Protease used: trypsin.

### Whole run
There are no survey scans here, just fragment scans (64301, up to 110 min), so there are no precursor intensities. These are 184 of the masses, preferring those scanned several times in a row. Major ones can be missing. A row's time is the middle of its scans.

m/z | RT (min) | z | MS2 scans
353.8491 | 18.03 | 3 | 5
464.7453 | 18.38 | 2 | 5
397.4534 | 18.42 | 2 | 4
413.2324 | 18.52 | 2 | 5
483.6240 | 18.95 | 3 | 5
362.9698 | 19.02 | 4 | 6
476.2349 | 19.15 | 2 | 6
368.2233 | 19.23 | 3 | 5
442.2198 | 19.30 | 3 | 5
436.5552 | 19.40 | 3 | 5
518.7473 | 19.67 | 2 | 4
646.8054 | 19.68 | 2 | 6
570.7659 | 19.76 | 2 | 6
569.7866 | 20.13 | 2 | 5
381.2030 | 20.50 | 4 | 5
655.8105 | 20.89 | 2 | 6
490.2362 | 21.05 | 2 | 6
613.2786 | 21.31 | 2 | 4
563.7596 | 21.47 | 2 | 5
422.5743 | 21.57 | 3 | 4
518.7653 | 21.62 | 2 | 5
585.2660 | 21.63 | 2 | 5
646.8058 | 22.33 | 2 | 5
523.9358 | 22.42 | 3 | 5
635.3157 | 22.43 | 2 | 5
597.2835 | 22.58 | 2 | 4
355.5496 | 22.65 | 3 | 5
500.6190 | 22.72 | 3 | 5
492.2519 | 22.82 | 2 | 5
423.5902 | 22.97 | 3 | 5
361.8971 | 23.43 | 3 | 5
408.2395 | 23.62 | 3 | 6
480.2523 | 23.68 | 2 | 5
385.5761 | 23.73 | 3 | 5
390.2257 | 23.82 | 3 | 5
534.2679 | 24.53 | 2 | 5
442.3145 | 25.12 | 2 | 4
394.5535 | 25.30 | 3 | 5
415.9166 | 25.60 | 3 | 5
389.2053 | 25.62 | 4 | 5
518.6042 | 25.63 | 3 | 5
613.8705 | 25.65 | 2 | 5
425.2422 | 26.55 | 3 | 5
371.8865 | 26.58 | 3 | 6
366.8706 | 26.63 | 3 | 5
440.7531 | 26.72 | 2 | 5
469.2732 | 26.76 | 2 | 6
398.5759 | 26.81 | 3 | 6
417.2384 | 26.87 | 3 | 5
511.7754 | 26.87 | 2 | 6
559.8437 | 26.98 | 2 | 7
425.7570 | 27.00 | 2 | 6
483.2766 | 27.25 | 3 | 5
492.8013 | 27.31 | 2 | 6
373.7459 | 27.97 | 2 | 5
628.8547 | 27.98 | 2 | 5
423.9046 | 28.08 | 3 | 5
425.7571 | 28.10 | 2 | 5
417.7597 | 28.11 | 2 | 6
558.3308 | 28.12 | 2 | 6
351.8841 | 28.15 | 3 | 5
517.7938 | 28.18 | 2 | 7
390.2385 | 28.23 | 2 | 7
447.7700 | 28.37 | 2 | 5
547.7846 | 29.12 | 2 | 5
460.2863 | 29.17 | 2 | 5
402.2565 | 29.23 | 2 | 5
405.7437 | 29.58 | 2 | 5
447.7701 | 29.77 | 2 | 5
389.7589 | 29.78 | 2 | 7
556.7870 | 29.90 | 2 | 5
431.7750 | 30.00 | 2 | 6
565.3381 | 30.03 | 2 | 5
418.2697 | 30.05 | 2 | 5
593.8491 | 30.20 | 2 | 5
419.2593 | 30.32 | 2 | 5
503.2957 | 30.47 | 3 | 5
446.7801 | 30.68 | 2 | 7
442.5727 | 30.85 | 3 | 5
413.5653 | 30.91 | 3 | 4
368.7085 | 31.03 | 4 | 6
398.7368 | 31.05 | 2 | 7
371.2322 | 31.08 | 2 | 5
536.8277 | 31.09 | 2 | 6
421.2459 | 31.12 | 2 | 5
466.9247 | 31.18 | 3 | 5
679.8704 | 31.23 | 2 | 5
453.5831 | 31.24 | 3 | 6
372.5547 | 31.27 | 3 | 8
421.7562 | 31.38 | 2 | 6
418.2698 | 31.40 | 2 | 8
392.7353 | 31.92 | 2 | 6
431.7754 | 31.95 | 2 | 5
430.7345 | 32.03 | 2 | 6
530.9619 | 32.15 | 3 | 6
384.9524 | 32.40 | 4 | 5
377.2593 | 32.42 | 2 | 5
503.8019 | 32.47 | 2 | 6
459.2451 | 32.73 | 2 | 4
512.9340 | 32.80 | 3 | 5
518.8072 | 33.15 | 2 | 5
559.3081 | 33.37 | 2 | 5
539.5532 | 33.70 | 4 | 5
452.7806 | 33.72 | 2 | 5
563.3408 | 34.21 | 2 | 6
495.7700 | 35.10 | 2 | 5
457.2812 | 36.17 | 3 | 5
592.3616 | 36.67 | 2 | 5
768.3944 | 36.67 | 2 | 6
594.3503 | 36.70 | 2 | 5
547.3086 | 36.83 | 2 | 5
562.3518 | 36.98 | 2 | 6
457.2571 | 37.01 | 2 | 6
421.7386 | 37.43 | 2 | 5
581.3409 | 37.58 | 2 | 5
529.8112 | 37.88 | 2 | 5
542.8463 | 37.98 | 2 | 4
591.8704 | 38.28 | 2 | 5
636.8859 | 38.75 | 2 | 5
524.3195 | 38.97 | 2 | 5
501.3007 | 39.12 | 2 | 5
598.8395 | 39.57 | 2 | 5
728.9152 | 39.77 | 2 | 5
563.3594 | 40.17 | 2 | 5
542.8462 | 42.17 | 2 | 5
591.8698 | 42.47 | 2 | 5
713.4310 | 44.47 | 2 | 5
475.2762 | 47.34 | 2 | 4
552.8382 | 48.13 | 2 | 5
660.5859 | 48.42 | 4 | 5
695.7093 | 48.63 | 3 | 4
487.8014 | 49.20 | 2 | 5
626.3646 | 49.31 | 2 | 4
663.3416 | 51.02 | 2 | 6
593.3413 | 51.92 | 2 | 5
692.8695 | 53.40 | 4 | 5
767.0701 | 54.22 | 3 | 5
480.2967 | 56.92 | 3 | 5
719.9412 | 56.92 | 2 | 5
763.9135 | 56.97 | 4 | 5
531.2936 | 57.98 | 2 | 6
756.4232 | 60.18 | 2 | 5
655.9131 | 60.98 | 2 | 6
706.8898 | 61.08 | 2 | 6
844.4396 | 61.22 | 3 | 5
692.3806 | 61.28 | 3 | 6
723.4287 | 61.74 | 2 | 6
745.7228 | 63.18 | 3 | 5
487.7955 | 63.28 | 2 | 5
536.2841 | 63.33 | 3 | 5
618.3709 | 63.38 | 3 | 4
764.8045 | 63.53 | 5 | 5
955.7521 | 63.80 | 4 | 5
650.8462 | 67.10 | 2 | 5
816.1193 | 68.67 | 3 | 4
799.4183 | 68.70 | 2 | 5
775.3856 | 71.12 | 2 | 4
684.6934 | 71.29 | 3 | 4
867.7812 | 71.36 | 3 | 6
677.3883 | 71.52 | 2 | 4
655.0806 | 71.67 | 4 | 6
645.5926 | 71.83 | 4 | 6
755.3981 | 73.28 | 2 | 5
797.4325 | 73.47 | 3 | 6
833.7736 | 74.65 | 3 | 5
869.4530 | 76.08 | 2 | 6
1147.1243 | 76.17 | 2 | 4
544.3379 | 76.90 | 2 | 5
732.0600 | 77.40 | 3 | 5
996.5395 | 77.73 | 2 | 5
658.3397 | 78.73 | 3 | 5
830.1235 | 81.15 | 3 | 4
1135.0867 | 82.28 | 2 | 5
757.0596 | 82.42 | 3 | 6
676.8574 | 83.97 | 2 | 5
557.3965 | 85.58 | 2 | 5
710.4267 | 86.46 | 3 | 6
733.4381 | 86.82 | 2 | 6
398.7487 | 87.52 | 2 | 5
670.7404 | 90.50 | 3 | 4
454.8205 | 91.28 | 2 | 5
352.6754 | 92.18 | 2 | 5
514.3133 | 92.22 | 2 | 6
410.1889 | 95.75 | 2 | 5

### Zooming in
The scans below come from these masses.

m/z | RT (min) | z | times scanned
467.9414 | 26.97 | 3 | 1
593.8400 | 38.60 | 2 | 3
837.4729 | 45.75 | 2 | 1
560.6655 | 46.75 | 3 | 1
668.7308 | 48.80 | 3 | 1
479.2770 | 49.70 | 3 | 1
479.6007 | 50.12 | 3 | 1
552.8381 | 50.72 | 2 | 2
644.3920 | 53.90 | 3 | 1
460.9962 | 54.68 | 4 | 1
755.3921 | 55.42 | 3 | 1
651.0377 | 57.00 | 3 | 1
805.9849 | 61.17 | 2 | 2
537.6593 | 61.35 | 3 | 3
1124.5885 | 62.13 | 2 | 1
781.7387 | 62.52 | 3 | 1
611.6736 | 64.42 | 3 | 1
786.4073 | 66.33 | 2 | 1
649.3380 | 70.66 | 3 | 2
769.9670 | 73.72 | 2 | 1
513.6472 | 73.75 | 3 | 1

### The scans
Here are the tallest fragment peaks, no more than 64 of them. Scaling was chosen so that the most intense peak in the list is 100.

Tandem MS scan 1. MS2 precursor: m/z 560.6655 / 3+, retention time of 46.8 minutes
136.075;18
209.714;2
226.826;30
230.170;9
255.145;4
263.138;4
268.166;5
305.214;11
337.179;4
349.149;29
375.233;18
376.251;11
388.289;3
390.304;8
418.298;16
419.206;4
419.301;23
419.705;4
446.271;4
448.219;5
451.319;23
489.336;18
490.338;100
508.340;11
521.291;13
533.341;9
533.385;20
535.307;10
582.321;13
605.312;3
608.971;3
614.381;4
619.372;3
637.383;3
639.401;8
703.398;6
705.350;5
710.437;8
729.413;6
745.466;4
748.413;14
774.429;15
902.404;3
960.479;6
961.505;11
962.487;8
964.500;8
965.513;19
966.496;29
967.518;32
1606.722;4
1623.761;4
Peak assignments:
mz,ion
451.319,y1+
639.401,y3+
710.437,y4+
535.307,b2+
703.398,b4+
774.429,b5+
305.214,intact tag
Sequence: [TMTpro]-TEPAAPVASTK[TMTpro]
P(correct): 0.90

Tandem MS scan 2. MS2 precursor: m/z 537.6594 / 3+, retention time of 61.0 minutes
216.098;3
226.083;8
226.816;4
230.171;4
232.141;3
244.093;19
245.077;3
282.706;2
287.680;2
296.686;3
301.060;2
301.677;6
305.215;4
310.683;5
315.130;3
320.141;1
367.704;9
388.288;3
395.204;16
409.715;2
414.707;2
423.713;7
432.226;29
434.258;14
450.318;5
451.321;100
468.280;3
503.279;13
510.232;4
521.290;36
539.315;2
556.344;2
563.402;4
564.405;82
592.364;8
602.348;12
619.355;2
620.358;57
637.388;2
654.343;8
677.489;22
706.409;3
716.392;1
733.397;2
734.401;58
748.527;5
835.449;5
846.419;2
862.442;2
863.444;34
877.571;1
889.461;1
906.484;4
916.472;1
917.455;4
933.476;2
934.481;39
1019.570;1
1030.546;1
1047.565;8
Peak assignments:
mz,ion
451.321,y1+
564.405,y2+
282.706,y2++
677.489,y3+
748.527,y4+
877.571,y5+
434.258,b1+
521.290,b2+
620.358,b3+
734.401,b4+
863.444,b5+
934.481,b6+
1047.565,b7+
503.279,b2-H2O+
602.348,b3-H2O+
716.392,b4-H2O+
846.419,b5-NH3+
916.472,b6-H2O+
917.455,b6-NH3+
1030.546,b7-NH3+
592.364,a3+
706.409,a4+
835.449,a5+
906.484,a6+
1019.570,a7+
216.098,int NE-CO
226.083,int NE-H2O
244.093,int NE
315.130,int NEA
305.215,intact tag
Sequence: [TMTpro]-ESVNEALIK[TMTpro]
P(correct): 0.99

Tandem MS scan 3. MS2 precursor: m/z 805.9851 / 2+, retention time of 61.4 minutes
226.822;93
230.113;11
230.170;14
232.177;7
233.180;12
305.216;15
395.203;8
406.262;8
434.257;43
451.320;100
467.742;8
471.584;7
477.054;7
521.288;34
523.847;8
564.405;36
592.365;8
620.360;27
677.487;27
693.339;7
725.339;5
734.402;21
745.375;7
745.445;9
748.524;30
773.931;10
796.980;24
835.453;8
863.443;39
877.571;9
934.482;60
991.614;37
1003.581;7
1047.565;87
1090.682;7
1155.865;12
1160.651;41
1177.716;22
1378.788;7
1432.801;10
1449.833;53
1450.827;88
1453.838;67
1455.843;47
Same neutral mass as scan 2, at another charge and at about the same time. Recurring here: scan 2's b5+, b6+, b7+, y1+, y2+, y3+, y4+ and y5+.
Peak assignments:
mz,ion
451.320,y1+
564.405,y2+
677.487,y3+
748.524,y4+
877.571,y5+
991.614,y6+
1090.682,y7+
1177.716,y8+
434.257,b1+
521.288,b2+
620.360,b3+
734.402,b4+
863.443,b5+
934.482,b6+
1047.565,b7+
1160.651,b8+
406.262,a1+
592.365,a3+
835.453,a5+
796.980,prec-H2O++
305.216,intact tag
Sequence: [TMTpro]-ESVNEALIK[TMTpro]
P(correct): 0.99

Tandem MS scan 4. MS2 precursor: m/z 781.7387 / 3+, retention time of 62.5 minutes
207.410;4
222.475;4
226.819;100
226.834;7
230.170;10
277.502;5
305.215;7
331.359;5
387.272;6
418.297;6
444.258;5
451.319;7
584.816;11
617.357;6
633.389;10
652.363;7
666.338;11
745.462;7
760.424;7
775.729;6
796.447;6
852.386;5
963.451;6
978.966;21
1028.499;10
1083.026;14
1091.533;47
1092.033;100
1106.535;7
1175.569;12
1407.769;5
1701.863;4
Peak assignments:
mz,ion
387.272,y3+
617.357,y5+
1175.569,y10+
666.338,y11++
963.451,y16++
418.297,b1+
633.389,b3+
796.447,b4+
584.816,b7++
978.966,b14++
1028.499,b15++
775.729,prec-H2O+++
305.215,intact tag
Sequence: [TMTpro]-LSQYSERPSNEMTEVLR
P(correct): 0.90

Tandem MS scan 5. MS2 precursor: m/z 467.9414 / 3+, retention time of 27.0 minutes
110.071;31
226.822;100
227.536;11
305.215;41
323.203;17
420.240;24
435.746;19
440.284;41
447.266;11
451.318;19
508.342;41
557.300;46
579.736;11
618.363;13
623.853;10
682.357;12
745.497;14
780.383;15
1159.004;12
Peak assignments:
mz,ion
451.318,y1+
508.342,y2+
323.203,y3++
420.240,b1+
557.300,b2+
110.071,imm(H)
305.215,intact tag
Sequence: [TMTpro]-DHISHGK[TMTpro]
P(correct): 0.99

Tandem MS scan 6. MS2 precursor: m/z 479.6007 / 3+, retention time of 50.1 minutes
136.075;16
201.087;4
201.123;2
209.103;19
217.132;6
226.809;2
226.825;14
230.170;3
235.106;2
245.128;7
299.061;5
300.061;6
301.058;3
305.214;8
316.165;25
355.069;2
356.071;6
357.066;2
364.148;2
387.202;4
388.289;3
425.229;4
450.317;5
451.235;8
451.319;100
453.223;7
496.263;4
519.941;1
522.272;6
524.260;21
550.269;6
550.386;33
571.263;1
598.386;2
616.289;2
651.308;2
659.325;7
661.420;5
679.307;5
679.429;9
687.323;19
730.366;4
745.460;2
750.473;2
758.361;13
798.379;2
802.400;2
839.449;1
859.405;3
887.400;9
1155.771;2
Peak assignments:
mz,ion
451.319,y1+
550.386,y2+
679.429,y3+
750.473,y4+
209.103,b2+
453.223,b4+
524.260,b5+
687.323,b6+
758.361,b7+
887.400,b8+
661.420,y3-H2O+
425.229,a4+
496.263,a5+
659.325,a6+
730.366,a7+
859.405,a8+
201.087,int AE
217.132,int PF-CO
235.106,int AY
245.128,int PF
316.165,int PFA
364.148,int YAE
550.269,int PFAYA
679.307,int PFAYAE
136.075,imm(Y)
305.214,intact tag
Sequence: AHPFAYAEVK[TMTpro]
P(correct): 0.99

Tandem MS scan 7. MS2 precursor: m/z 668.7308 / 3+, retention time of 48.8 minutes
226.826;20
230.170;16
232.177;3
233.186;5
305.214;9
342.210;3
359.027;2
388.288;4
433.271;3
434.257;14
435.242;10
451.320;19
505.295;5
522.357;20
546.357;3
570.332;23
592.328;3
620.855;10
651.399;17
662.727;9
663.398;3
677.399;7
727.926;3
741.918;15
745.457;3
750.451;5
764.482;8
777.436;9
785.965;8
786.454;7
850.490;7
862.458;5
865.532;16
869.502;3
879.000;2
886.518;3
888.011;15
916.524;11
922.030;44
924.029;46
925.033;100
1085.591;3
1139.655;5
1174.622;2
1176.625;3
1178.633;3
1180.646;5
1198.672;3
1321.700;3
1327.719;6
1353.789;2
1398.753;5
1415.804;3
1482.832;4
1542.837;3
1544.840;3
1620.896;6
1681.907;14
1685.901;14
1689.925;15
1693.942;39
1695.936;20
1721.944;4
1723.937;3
Peak assignments:
mz,ion
451.320,y1+
522.357,y2+
651.399,y3+
764.482,y4+
865.532,y5+
433.271,y5++
750.451,y8++
785.965,y9++
434.257,b1+
505.295,b2+
592.328,b3+
1139.655,b5+
570.332,b5++
620.855,b6++
1353.789,b7+
677.399,b7++
1482.832,b8+
741.918,b8++
777.436,b9++
662.727,prec-H2O+++
305.214,intact tag
Sequence: [TMTpro]-EASK[TMTpro]DTLQ[Deamidated]AK[TMTpro]
P(correct): 0.99

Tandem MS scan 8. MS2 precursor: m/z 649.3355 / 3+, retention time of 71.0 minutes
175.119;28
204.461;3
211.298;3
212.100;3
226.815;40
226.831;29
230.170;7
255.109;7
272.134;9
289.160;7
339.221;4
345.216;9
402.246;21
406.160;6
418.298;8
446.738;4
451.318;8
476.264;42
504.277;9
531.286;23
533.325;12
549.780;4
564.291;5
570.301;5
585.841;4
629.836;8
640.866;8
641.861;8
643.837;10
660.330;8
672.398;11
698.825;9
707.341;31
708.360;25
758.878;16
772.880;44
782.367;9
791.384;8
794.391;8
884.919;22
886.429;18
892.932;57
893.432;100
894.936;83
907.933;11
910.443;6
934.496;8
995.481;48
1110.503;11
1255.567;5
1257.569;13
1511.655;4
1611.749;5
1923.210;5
Peak assignments:
mz,ion
175.119,y1+
289.160,y2+
402.246,y3+
531.286,y4+
660.330,y5+
995.481,y8+
1110.503,y9+
1257.569,y10+
707.341,y11++
418.298,b1+
533.325,b2+
345.216,b3++
476.264,b5++
570.301,b7++
643.837,b8++
708.360,b9++
772.880,b10++
272.134,y2-NH3+
698.825,y11-NH3++
672.398,b3-NH3+
934.496,b5-NH3+
406.160,int FEE
Sequence: [TMTpro]-LDRFDTSFEELNR
P(correct): 0.99

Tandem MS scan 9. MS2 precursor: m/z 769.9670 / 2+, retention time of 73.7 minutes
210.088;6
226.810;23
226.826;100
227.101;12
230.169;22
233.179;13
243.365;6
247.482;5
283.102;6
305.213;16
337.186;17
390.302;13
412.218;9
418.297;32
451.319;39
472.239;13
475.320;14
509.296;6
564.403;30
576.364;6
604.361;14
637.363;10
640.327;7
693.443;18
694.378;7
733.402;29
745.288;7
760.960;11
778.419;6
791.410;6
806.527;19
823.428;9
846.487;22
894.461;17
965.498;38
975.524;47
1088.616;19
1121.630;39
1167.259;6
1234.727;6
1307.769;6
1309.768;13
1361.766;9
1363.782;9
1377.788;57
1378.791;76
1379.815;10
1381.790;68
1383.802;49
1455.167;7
Peak assignments:
mz,ion
451.319,y1+
564.403,y2+
693.443,y3+
806.527,y4+
1121.630,y7+
418.297,b1+
475.320,b2+
604.361,b3+
733.402,b4+
846.487,b5+
975.524,b6+
1088.616,b7+
390.302,a1+
576.364,a3+
760.960,prec-H2O++
305.213,intact tag
Sequence: [TMTpro]-LGEELELK[TMTpro]
P(correct): 0.99

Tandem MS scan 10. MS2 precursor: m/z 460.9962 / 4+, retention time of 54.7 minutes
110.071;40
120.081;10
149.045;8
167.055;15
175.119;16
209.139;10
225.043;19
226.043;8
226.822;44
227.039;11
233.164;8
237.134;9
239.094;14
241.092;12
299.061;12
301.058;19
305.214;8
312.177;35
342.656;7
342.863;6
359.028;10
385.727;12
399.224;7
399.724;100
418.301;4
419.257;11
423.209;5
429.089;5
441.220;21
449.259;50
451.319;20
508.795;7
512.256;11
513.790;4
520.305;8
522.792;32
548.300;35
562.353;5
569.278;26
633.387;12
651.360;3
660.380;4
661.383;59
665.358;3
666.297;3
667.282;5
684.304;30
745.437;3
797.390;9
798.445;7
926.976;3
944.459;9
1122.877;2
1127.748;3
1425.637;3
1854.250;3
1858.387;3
Peak assignments:
mz,ion
175.119,y1+
312.177,y2+
441.220,y3+
512.256,y4+
569.278,y5+
684.304,y6+
342.656,y6++
797.390,y7+
944.459,y8+
419.257,b1+
548.300,b2+
661.383,b3+
798.445,b4+
399.724,b4++
449.259,b5++
522.792,b6++
665.358,b9++
423.209,y3-H2O+
666.297,y6-H2O+
667.282,y6-NH3+
513.790,b6-H2O++
520.305,a2+
633.387,a3+
209.139,int HV-CO
237.134,int HV
110.071,imm(H)
120.081,imm(F)
305.214,intact tag
Sequence: [TMTpro]-NEIHVFIN[Deamidated]GAEHR
P(correct): 0.99

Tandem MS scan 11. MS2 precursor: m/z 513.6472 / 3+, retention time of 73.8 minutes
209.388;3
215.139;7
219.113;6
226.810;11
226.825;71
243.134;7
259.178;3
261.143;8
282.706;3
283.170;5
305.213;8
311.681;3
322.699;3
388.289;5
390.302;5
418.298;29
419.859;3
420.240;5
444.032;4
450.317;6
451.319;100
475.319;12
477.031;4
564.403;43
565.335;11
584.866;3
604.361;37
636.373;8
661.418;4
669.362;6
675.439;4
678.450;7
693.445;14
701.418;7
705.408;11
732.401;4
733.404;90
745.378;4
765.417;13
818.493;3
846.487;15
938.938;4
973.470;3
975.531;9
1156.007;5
Same neutral mass as scan 9, at another charge and at about the same time. Recurring here: scan 9's b2+, b3+, b4+, b5+, b6+, y1+, y2+ and y3+.
Peak assignments:
mz,ion
451.319,y1+
564.403,y2+
282.706,y2++
693.445,y3+
418.298,b1+
475.319,b2+
604.361,b3+
733.404,b4+
846.487,b5+
975.531,b6+
675.439,y3-H2O+
390.302,a1+
705.408,a4+
818.493,a5+
215.139,int EL-CO
243.134,int EL
305.213,intact tag
Sequence: [TMTpro]-LGEELELK[TMTpro]
P(correct): 0.99

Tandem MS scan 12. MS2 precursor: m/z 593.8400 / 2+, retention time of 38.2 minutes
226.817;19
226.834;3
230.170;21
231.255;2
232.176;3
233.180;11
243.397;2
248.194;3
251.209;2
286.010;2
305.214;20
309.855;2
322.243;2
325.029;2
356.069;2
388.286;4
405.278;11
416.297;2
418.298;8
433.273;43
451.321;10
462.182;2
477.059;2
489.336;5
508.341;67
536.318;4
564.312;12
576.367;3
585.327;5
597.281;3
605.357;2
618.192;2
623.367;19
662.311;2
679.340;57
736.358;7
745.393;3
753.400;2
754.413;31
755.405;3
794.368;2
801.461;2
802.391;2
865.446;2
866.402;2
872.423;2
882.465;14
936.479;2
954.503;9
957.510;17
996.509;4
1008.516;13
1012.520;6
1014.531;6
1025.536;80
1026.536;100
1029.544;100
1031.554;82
Peak assignments:
mz,ion
451.321,y1+
508.341,y2+
623.367,y3+
564.312,b5+
679.340,b6+
736.358,b7+
605.357,y3-H2O+
536.318,a5+
585.327,prec-NH3++
305.214,intact tag
Sequence: [Acetyl]-ATIHVDGK[TMTpro]
P(correct): 0.85

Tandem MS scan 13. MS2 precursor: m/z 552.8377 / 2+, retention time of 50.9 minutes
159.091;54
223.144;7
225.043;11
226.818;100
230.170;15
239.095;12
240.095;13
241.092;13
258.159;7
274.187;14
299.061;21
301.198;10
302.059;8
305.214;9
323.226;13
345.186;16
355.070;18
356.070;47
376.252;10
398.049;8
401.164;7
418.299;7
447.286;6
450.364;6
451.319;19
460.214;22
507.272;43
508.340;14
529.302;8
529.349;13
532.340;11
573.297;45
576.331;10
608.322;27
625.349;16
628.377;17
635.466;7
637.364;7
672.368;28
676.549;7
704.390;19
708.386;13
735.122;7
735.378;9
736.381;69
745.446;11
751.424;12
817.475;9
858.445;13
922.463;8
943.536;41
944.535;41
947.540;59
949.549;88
Peak assignments:
mz,ion
529.349,y4+
376.252,b1+
447.286,b2+
576.331,b3+
704.390,b4+
817.475,b5+
305.214,intact tag
Sequence: [TMTpro]-AAEQLIR
P(correct): 0.80
Close rivals: [TMTpro]-AAEQLLR (0.10)

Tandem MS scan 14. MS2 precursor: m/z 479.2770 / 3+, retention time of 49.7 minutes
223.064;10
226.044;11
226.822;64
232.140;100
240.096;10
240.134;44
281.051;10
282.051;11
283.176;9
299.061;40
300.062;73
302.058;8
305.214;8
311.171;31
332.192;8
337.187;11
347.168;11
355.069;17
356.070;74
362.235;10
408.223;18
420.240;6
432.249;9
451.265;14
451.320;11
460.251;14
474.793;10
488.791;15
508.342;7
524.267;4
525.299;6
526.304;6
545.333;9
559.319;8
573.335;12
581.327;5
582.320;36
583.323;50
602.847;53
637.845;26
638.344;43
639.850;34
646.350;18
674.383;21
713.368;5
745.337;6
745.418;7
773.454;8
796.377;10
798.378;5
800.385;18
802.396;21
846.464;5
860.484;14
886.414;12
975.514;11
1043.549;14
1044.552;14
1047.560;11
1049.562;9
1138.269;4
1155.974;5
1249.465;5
Peak assignments:
mz,ion
232.140,y2+
347.168,y3+
460.251,y4+
573.335,y5+
674.383,y6+
773.454,y7+
860.484,y8+
975.514,y9+
332.192,b3++
432.249,b5++
488.791,b6++
545.333,b7++
602.847,b8++
559.319,b2-NH3+
646.350,b3-NH3+
745.418,b4-NH3+
846.464,b5-NH3+
305.214,intact tag
Sequence: [TMTpro]-RDSVTLLDGR
P(correct): 0.99

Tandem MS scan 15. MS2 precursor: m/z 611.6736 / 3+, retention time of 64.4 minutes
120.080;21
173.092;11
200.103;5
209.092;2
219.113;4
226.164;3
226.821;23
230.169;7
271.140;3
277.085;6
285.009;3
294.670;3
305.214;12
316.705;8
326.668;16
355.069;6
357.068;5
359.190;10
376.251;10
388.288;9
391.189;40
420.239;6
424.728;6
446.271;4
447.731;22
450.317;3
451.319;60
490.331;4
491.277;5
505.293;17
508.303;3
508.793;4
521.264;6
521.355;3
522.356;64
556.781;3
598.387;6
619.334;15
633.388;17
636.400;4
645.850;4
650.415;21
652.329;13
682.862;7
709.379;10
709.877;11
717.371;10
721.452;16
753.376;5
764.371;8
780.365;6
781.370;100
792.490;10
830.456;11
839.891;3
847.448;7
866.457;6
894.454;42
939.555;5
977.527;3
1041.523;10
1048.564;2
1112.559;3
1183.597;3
Peak assignments:
mz,ion
451.319,y1+
226.164,y1++
522.356,y2+
650.415,y3+
721.452,y4+
792.490,y5+
939.555,y6+
376.251,b1+
505.293,b2+
652.329,b3+
781.370,b4+
894.454,b5+
1041.523,b6+
1112.559,b7+
1183.597,b8+
633.388,y3-NH3+
717.371,b4-CH4SO+
830.456,b5-CH4SO+
977.527,b6-CH4SO+
1048.564,b7-CH4SO+
753.376,a4+
866.457,a5+
200.103,int AQ
219.113,int FA
271.140,int AAQ
277.085,int EM[Oxidation]
120.080,imm(F)
305.214,intact tag
Sequence: [TMTpro]-AEM[Oxidation]ELFAAQAK[TMTpro]
P(correct): 0.99

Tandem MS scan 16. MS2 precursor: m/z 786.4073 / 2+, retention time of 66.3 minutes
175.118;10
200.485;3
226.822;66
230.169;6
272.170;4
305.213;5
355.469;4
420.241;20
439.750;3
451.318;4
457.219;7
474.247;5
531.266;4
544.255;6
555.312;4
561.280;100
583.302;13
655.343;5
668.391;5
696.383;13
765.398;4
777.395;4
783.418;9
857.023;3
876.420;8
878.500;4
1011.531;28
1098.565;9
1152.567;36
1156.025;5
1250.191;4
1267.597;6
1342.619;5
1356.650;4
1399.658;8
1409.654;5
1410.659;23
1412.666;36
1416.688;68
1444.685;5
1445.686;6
Peak assignments:
mz,ion
175.118,y1+
474.247,y4+
561.280,y5+
876.420,y8+
1152.567,y10+
420.241,b1+
583.302,b2+
696.383,b3+
783.418,b4+
1011.531,b6+
1098.565,b7+
457.219,y4-NH3+
544.255,y5-NH3+
878.500,b5-H2O+
555.312,a2+
668.391,a3+
777.395,prec-H2O++
305.213,intact tag
Sequence: [TMTpro]-DYISIDSPMAR
P(correct): 0.99

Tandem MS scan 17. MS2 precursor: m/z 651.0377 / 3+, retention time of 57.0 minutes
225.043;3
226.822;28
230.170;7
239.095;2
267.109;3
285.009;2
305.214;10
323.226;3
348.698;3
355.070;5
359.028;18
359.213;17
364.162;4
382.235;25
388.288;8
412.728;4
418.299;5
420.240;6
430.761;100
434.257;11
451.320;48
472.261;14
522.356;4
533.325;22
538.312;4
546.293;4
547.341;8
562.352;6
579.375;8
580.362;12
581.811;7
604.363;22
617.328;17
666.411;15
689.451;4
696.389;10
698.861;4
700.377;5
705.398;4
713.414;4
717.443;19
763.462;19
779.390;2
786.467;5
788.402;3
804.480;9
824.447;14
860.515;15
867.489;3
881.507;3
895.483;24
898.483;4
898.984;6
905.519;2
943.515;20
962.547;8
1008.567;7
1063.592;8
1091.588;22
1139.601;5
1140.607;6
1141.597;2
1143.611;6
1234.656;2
Peak assignments:
mz,ion
451.320,y1+
579.375,y2+
666.411,y3+
763.462,y4+
382.235,y4++
860.515,y5+
430.761,y5++
1234.656,y9+
434.257,b1+
547.341,b2+
604.363,b3+
717.443,b4+
804.480,b5+
905.519,b6+
962.547,b7+
1091.588,b8+
562.352,y2-NH3+
786.467,b5-H2O+
689.451,a4+
1063.592,a8+
305.214,intact tag
Sequence: [TMTpro]-EIGLSTGEPPSQK[TMTpro]
P(correct): 0.99

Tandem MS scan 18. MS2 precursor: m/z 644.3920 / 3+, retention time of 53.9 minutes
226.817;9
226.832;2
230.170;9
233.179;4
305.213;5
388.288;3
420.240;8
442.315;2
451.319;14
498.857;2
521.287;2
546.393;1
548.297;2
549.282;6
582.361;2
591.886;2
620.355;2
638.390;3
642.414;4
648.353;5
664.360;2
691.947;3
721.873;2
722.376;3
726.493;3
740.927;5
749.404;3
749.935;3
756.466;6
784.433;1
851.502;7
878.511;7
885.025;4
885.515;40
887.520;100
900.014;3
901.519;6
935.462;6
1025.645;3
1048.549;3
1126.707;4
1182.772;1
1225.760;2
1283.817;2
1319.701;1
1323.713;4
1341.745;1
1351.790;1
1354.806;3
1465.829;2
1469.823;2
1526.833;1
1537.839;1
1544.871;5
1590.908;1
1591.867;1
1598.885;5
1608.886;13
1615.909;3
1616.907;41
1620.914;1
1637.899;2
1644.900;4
Peak assignments:
mz,ion
451.319,y1+
442.315,y2++
498.857,y3++
1182.772,y5+
591.886,y5++
1283.817,y6+
642.414,y6++
691.947,y7++
756.466,y8++
420.240,b1+
549.282,b2+
648.353,b3+
749.404,b4+
935.462,b6+
1048.549,b7+
740.927,b8++
521.287,a2+
620.355,a3+
638.390,prec-H2O+++
305.213,intact tag
Sequence: [TMTpro]-DEVTGELK[TMTpro]K[TMTpro]
P(correct): 0.99

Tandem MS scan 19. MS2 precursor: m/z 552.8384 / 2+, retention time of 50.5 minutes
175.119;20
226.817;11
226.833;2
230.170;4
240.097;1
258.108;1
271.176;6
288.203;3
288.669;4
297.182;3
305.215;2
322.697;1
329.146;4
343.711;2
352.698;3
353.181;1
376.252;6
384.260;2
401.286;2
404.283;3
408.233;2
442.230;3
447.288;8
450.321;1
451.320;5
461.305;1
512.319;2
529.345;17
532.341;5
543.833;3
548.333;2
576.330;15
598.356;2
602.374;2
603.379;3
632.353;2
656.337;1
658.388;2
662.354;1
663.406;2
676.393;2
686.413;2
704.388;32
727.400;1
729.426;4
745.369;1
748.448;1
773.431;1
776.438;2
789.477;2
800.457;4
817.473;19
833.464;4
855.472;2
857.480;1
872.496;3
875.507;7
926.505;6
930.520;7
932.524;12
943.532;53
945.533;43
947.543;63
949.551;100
Peak assignments:
mz,ion
175.119,y1+
288.203,y2+
401.286,y3+
529.345,y4+
658.388,y5+
729.426,y6+
376.252,b1+
447.288,b2+
576.330,b3+
704.388,b4+
817.473,b5+
271.176,y2-NH3+
384.260,y3-NH3+
512.319,y4-NH3+
548.333,a3+
676.393,a4+
789.477,a5+
543.833,prec-H2O++
329.146,int AEQ
442.230,int AEQL
305.215,intact tag
Sequence: [TMTpro]-AAEQLIR
P(correct): 0.85
Close rivals: [TMTpro]-AAEQLLR (0.10)
Probable co-eluting peptide: [TMTpro]-VGAATEVEM[Oxidation]K[TMTpro] (3+, m/z 553.65): y1+ 451.320, b2+ 461.305, b3+ 532.341, y2+ 598.356, b4+ 603.379, y3+ 727.400, b6+ 833.464

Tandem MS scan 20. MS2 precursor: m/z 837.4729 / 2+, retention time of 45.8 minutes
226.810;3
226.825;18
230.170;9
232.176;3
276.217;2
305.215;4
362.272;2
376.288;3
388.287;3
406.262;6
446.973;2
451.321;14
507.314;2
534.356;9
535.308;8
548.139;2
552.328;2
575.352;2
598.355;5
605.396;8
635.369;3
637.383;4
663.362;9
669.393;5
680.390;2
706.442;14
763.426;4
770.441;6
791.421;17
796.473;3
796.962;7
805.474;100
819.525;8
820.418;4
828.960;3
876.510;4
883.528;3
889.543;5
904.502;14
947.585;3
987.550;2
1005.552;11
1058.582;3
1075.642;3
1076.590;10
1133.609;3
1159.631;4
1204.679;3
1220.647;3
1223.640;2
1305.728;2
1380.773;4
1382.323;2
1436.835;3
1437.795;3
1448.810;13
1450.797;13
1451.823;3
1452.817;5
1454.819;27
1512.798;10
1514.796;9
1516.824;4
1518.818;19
Peak assignments:
mz,ion
451.321,y1+
598.355,y2+
669.393,y3+
770.441,y4+
883.528,y5+
406.262,b1+
535.308,b2+
663.362,b3+
791.421,b4+
904.502,b5+
1005.552,b6+
1076.590,b7+
534.356,y2-CH4SO+
605.396,y3-CH4SO+
706.442,y4-CH4SO+
819.525,y5-CH4SO+
947.585,y6-CH4SO+
1075.642,y7-CH4SO+
1204.679,y8-CH4SO+
987.550,b6-H2O+
1058.582,b7-H2O+
1159.631,b8-CH4SO+
507.314,a2+
635.369,a3+
763.426,a4+
876.510,a5+
805.474,prec-CH4SO++
828.960,prec-NH3++
305.215,intact tag
Sequence: [TMTpro]-TEQQLTAM[Oxidation]K[TMTpro]
P(correct): 0.99

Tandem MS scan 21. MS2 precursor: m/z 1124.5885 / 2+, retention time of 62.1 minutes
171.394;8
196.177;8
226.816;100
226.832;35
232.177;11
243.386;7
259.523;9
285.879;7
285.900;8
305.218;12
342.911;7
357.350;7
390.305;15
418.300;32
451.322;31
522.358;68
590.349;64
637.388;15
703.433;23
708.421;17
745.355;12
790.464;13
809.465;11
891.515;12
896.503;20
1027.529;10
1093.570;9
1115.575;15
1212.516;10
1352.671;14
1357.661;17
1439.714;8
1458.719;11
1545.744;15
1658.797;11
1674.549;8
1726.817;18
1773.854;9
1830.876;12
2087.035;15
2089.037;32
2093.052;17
Peak assignments:
mz,ion
451.322,y1+
522.358,y2+
637.388,y3+
708.421,y4+
809.465,y5+
896.503,y6+
1357.661,y10+
1458.719,y11+
1545.744,y12+
1773.854,y14+
1830.876,y15+
418.300,b1+
590.349,b3+
703.433,b4+
790.464,b5+
891.515,b6+
1352.671,b10+
1439.714,b11+
1726.817,b14+
390.305,a1+
1115.575,prec-H2O++
305.218,intact tag
Sequence: [TMTpro]-IGDISTSNEMSTADAK[TMTpro]
P(correct): 0.99

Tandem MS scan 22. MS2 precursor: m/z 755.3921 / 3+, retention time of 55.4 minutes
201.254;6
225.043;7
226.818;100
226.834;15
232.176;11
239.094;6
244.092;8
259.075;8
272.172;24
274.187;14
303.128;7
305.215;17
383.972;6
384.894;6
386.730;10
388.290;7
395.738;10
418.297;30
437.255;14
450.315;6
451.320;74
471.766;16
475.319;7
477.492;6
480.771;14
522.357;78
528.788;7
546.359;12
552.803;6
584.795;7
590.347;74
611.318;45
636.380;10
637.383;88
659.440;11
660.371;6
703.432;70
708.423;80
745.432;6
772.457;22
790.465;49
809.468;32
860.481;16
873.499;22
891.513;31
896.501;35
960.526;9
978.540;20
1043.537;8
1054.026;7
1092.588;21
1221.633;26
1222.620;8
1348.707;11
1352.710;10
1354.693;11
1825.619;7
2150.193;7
Relative to scan 21, the neutral mass is about 15.99 Da heavier. The peaks in common include scan 21's b5+, b6+, y1+, y2+, y3+, y4+, y5+ and y6+.
Peak assignments:
mz,ion
451.320,y1+
522.357,y2+
637.383,y3+
708.423,y4+
809.468,y5+
896.501,y6+
1043.537,y7+
418.297,b1+
475.319,b2+
590.347,b3+
703.432,b4+
790.465,b5+
891.513,b6+
978.540,b7+
1092.588,b8+
1221.633,b9+
1222.620,y9-CH4SO+
772.457,b5-H2O+
873.499,b6-H2O+
960.526,b7-H2O+
244.092,int NE
303.128,int TSN
305.215,intact tag
Sequence: [TMTpro]-IGDISTSNEM[Oxidation]STADAK[TMTpro]
P(correct): 0.99

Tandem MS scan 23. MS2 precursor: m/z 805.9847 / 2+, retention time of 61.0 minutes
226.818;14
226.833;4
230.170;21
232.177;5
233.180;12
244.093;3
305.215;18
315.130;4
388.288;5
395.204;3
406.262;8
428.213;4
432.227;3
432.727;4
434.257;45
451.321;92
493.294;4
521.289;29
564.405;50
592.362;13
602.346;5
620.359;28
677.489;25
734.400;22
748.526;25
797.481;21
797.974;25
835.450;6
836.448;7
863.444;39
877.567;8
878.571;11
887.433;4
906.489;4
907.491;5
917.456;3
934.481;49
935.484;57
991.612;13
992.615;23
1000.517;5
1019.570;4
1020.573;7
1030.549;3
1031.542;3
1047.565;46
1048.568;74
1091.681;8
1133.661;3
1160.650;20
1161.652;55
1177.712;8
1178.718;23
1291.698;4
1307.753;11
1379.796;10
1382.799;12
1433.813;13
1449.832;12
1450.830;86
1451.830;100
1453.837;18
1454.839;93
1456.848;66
Same precursor as scan 3 and at about the same time. Recurring here: scan 3's b8+, y1+, y2+, y3+, y4+, y5+, y6+ and y8+.
Peak assignments:
mz,ion
451.321,y1+
564.405,y2+
677.489,y3+
748.526,y4+
877.567,y5+
991.612,y6+
1177.712,y8+
434.257,b1+
521.289,b2+
620.359,b3+
734.400,b4+
863.444,b5+
934.481,b6+
1047.565,b7+
1160.650,b8+
602.346,b3-H2O+
917.456,b6-NH3+
406.262,a1+
493.294,a2+
592.362,a3+
835.450,a5+
906.489,a6+
1019.570,a7+
315.130,int NEA
428.213,int NEAL
305.215,intact tag
907.491,a6+ isotope
935.484,b6+ isotope
Sequence: [TMTpro]-ESVNEALIK[TMTpro]
P(correct): 0.99

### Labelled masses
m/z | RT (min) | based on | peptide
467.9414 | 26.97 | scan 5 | [TMTpro]-DHISHGK[TMTpro]
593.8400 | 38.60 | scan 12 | [Acetyl]-ATIHVDGK[TMTpro]
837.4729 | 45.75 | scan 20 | [TMTpro]-TEQQLTAM[Oxidation]K[TMTpro]
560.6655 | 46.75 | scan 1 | [TMTpro]-TEPAAPVASTK[TMTpro]
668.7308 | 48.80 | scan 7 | [TMTpro]-EASK[TMTpro]DTLQ[Deamidated]AK[TMTpro]
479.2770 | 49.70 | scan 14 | [TMTpro]-RDSVTLLDGR
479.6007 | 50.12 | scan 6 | AHPFAYAEVK[TMTpro]
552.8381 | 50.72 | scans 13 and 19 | [TMTpro]-AAEQLIR
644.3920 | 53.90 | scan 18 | [TMTpro]-DEVTGELK[TMTpro]K[TMTpro]
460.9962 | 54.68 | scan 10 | [TMTpro]-NEIHVFIN[Deamidated]GAEHR
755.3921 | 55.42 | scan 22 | [TMTpro]-IGDISTSNEM[Oxidation]STADAK[TMTpro]
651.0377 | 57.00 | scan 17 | [TMTpro]-EIGLSTGEPPSQK[TMTpro]
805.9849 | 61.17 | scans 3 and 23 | [TMTpro]-ESVNEALIK[TMTpro]
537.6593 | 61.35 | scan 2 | [TMTpro]-ESVNEALIK[TMTpro]
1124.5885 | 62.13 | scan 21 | [TMTpro]-IGDISTSNEMSTADAK[TMTpro]
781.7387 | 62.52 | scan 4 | [TMTpro]-LSQYSERPSNEMTEVLR
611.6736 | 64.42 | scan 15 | [TMTpro]-AEM[Oxidation]ELFAAQAK[TMTpro]
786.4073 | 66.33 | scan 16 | [TMTpro]-DYISIDSPMAR
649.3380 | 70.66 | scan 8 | [TMTpro]-LDRFDTSFEELNR
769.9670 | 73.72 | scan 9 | [TMTpro]-LGEELELK[TMTpro]
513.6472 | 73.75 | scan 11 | [TMTpro]-LGEELELK[TMTpro]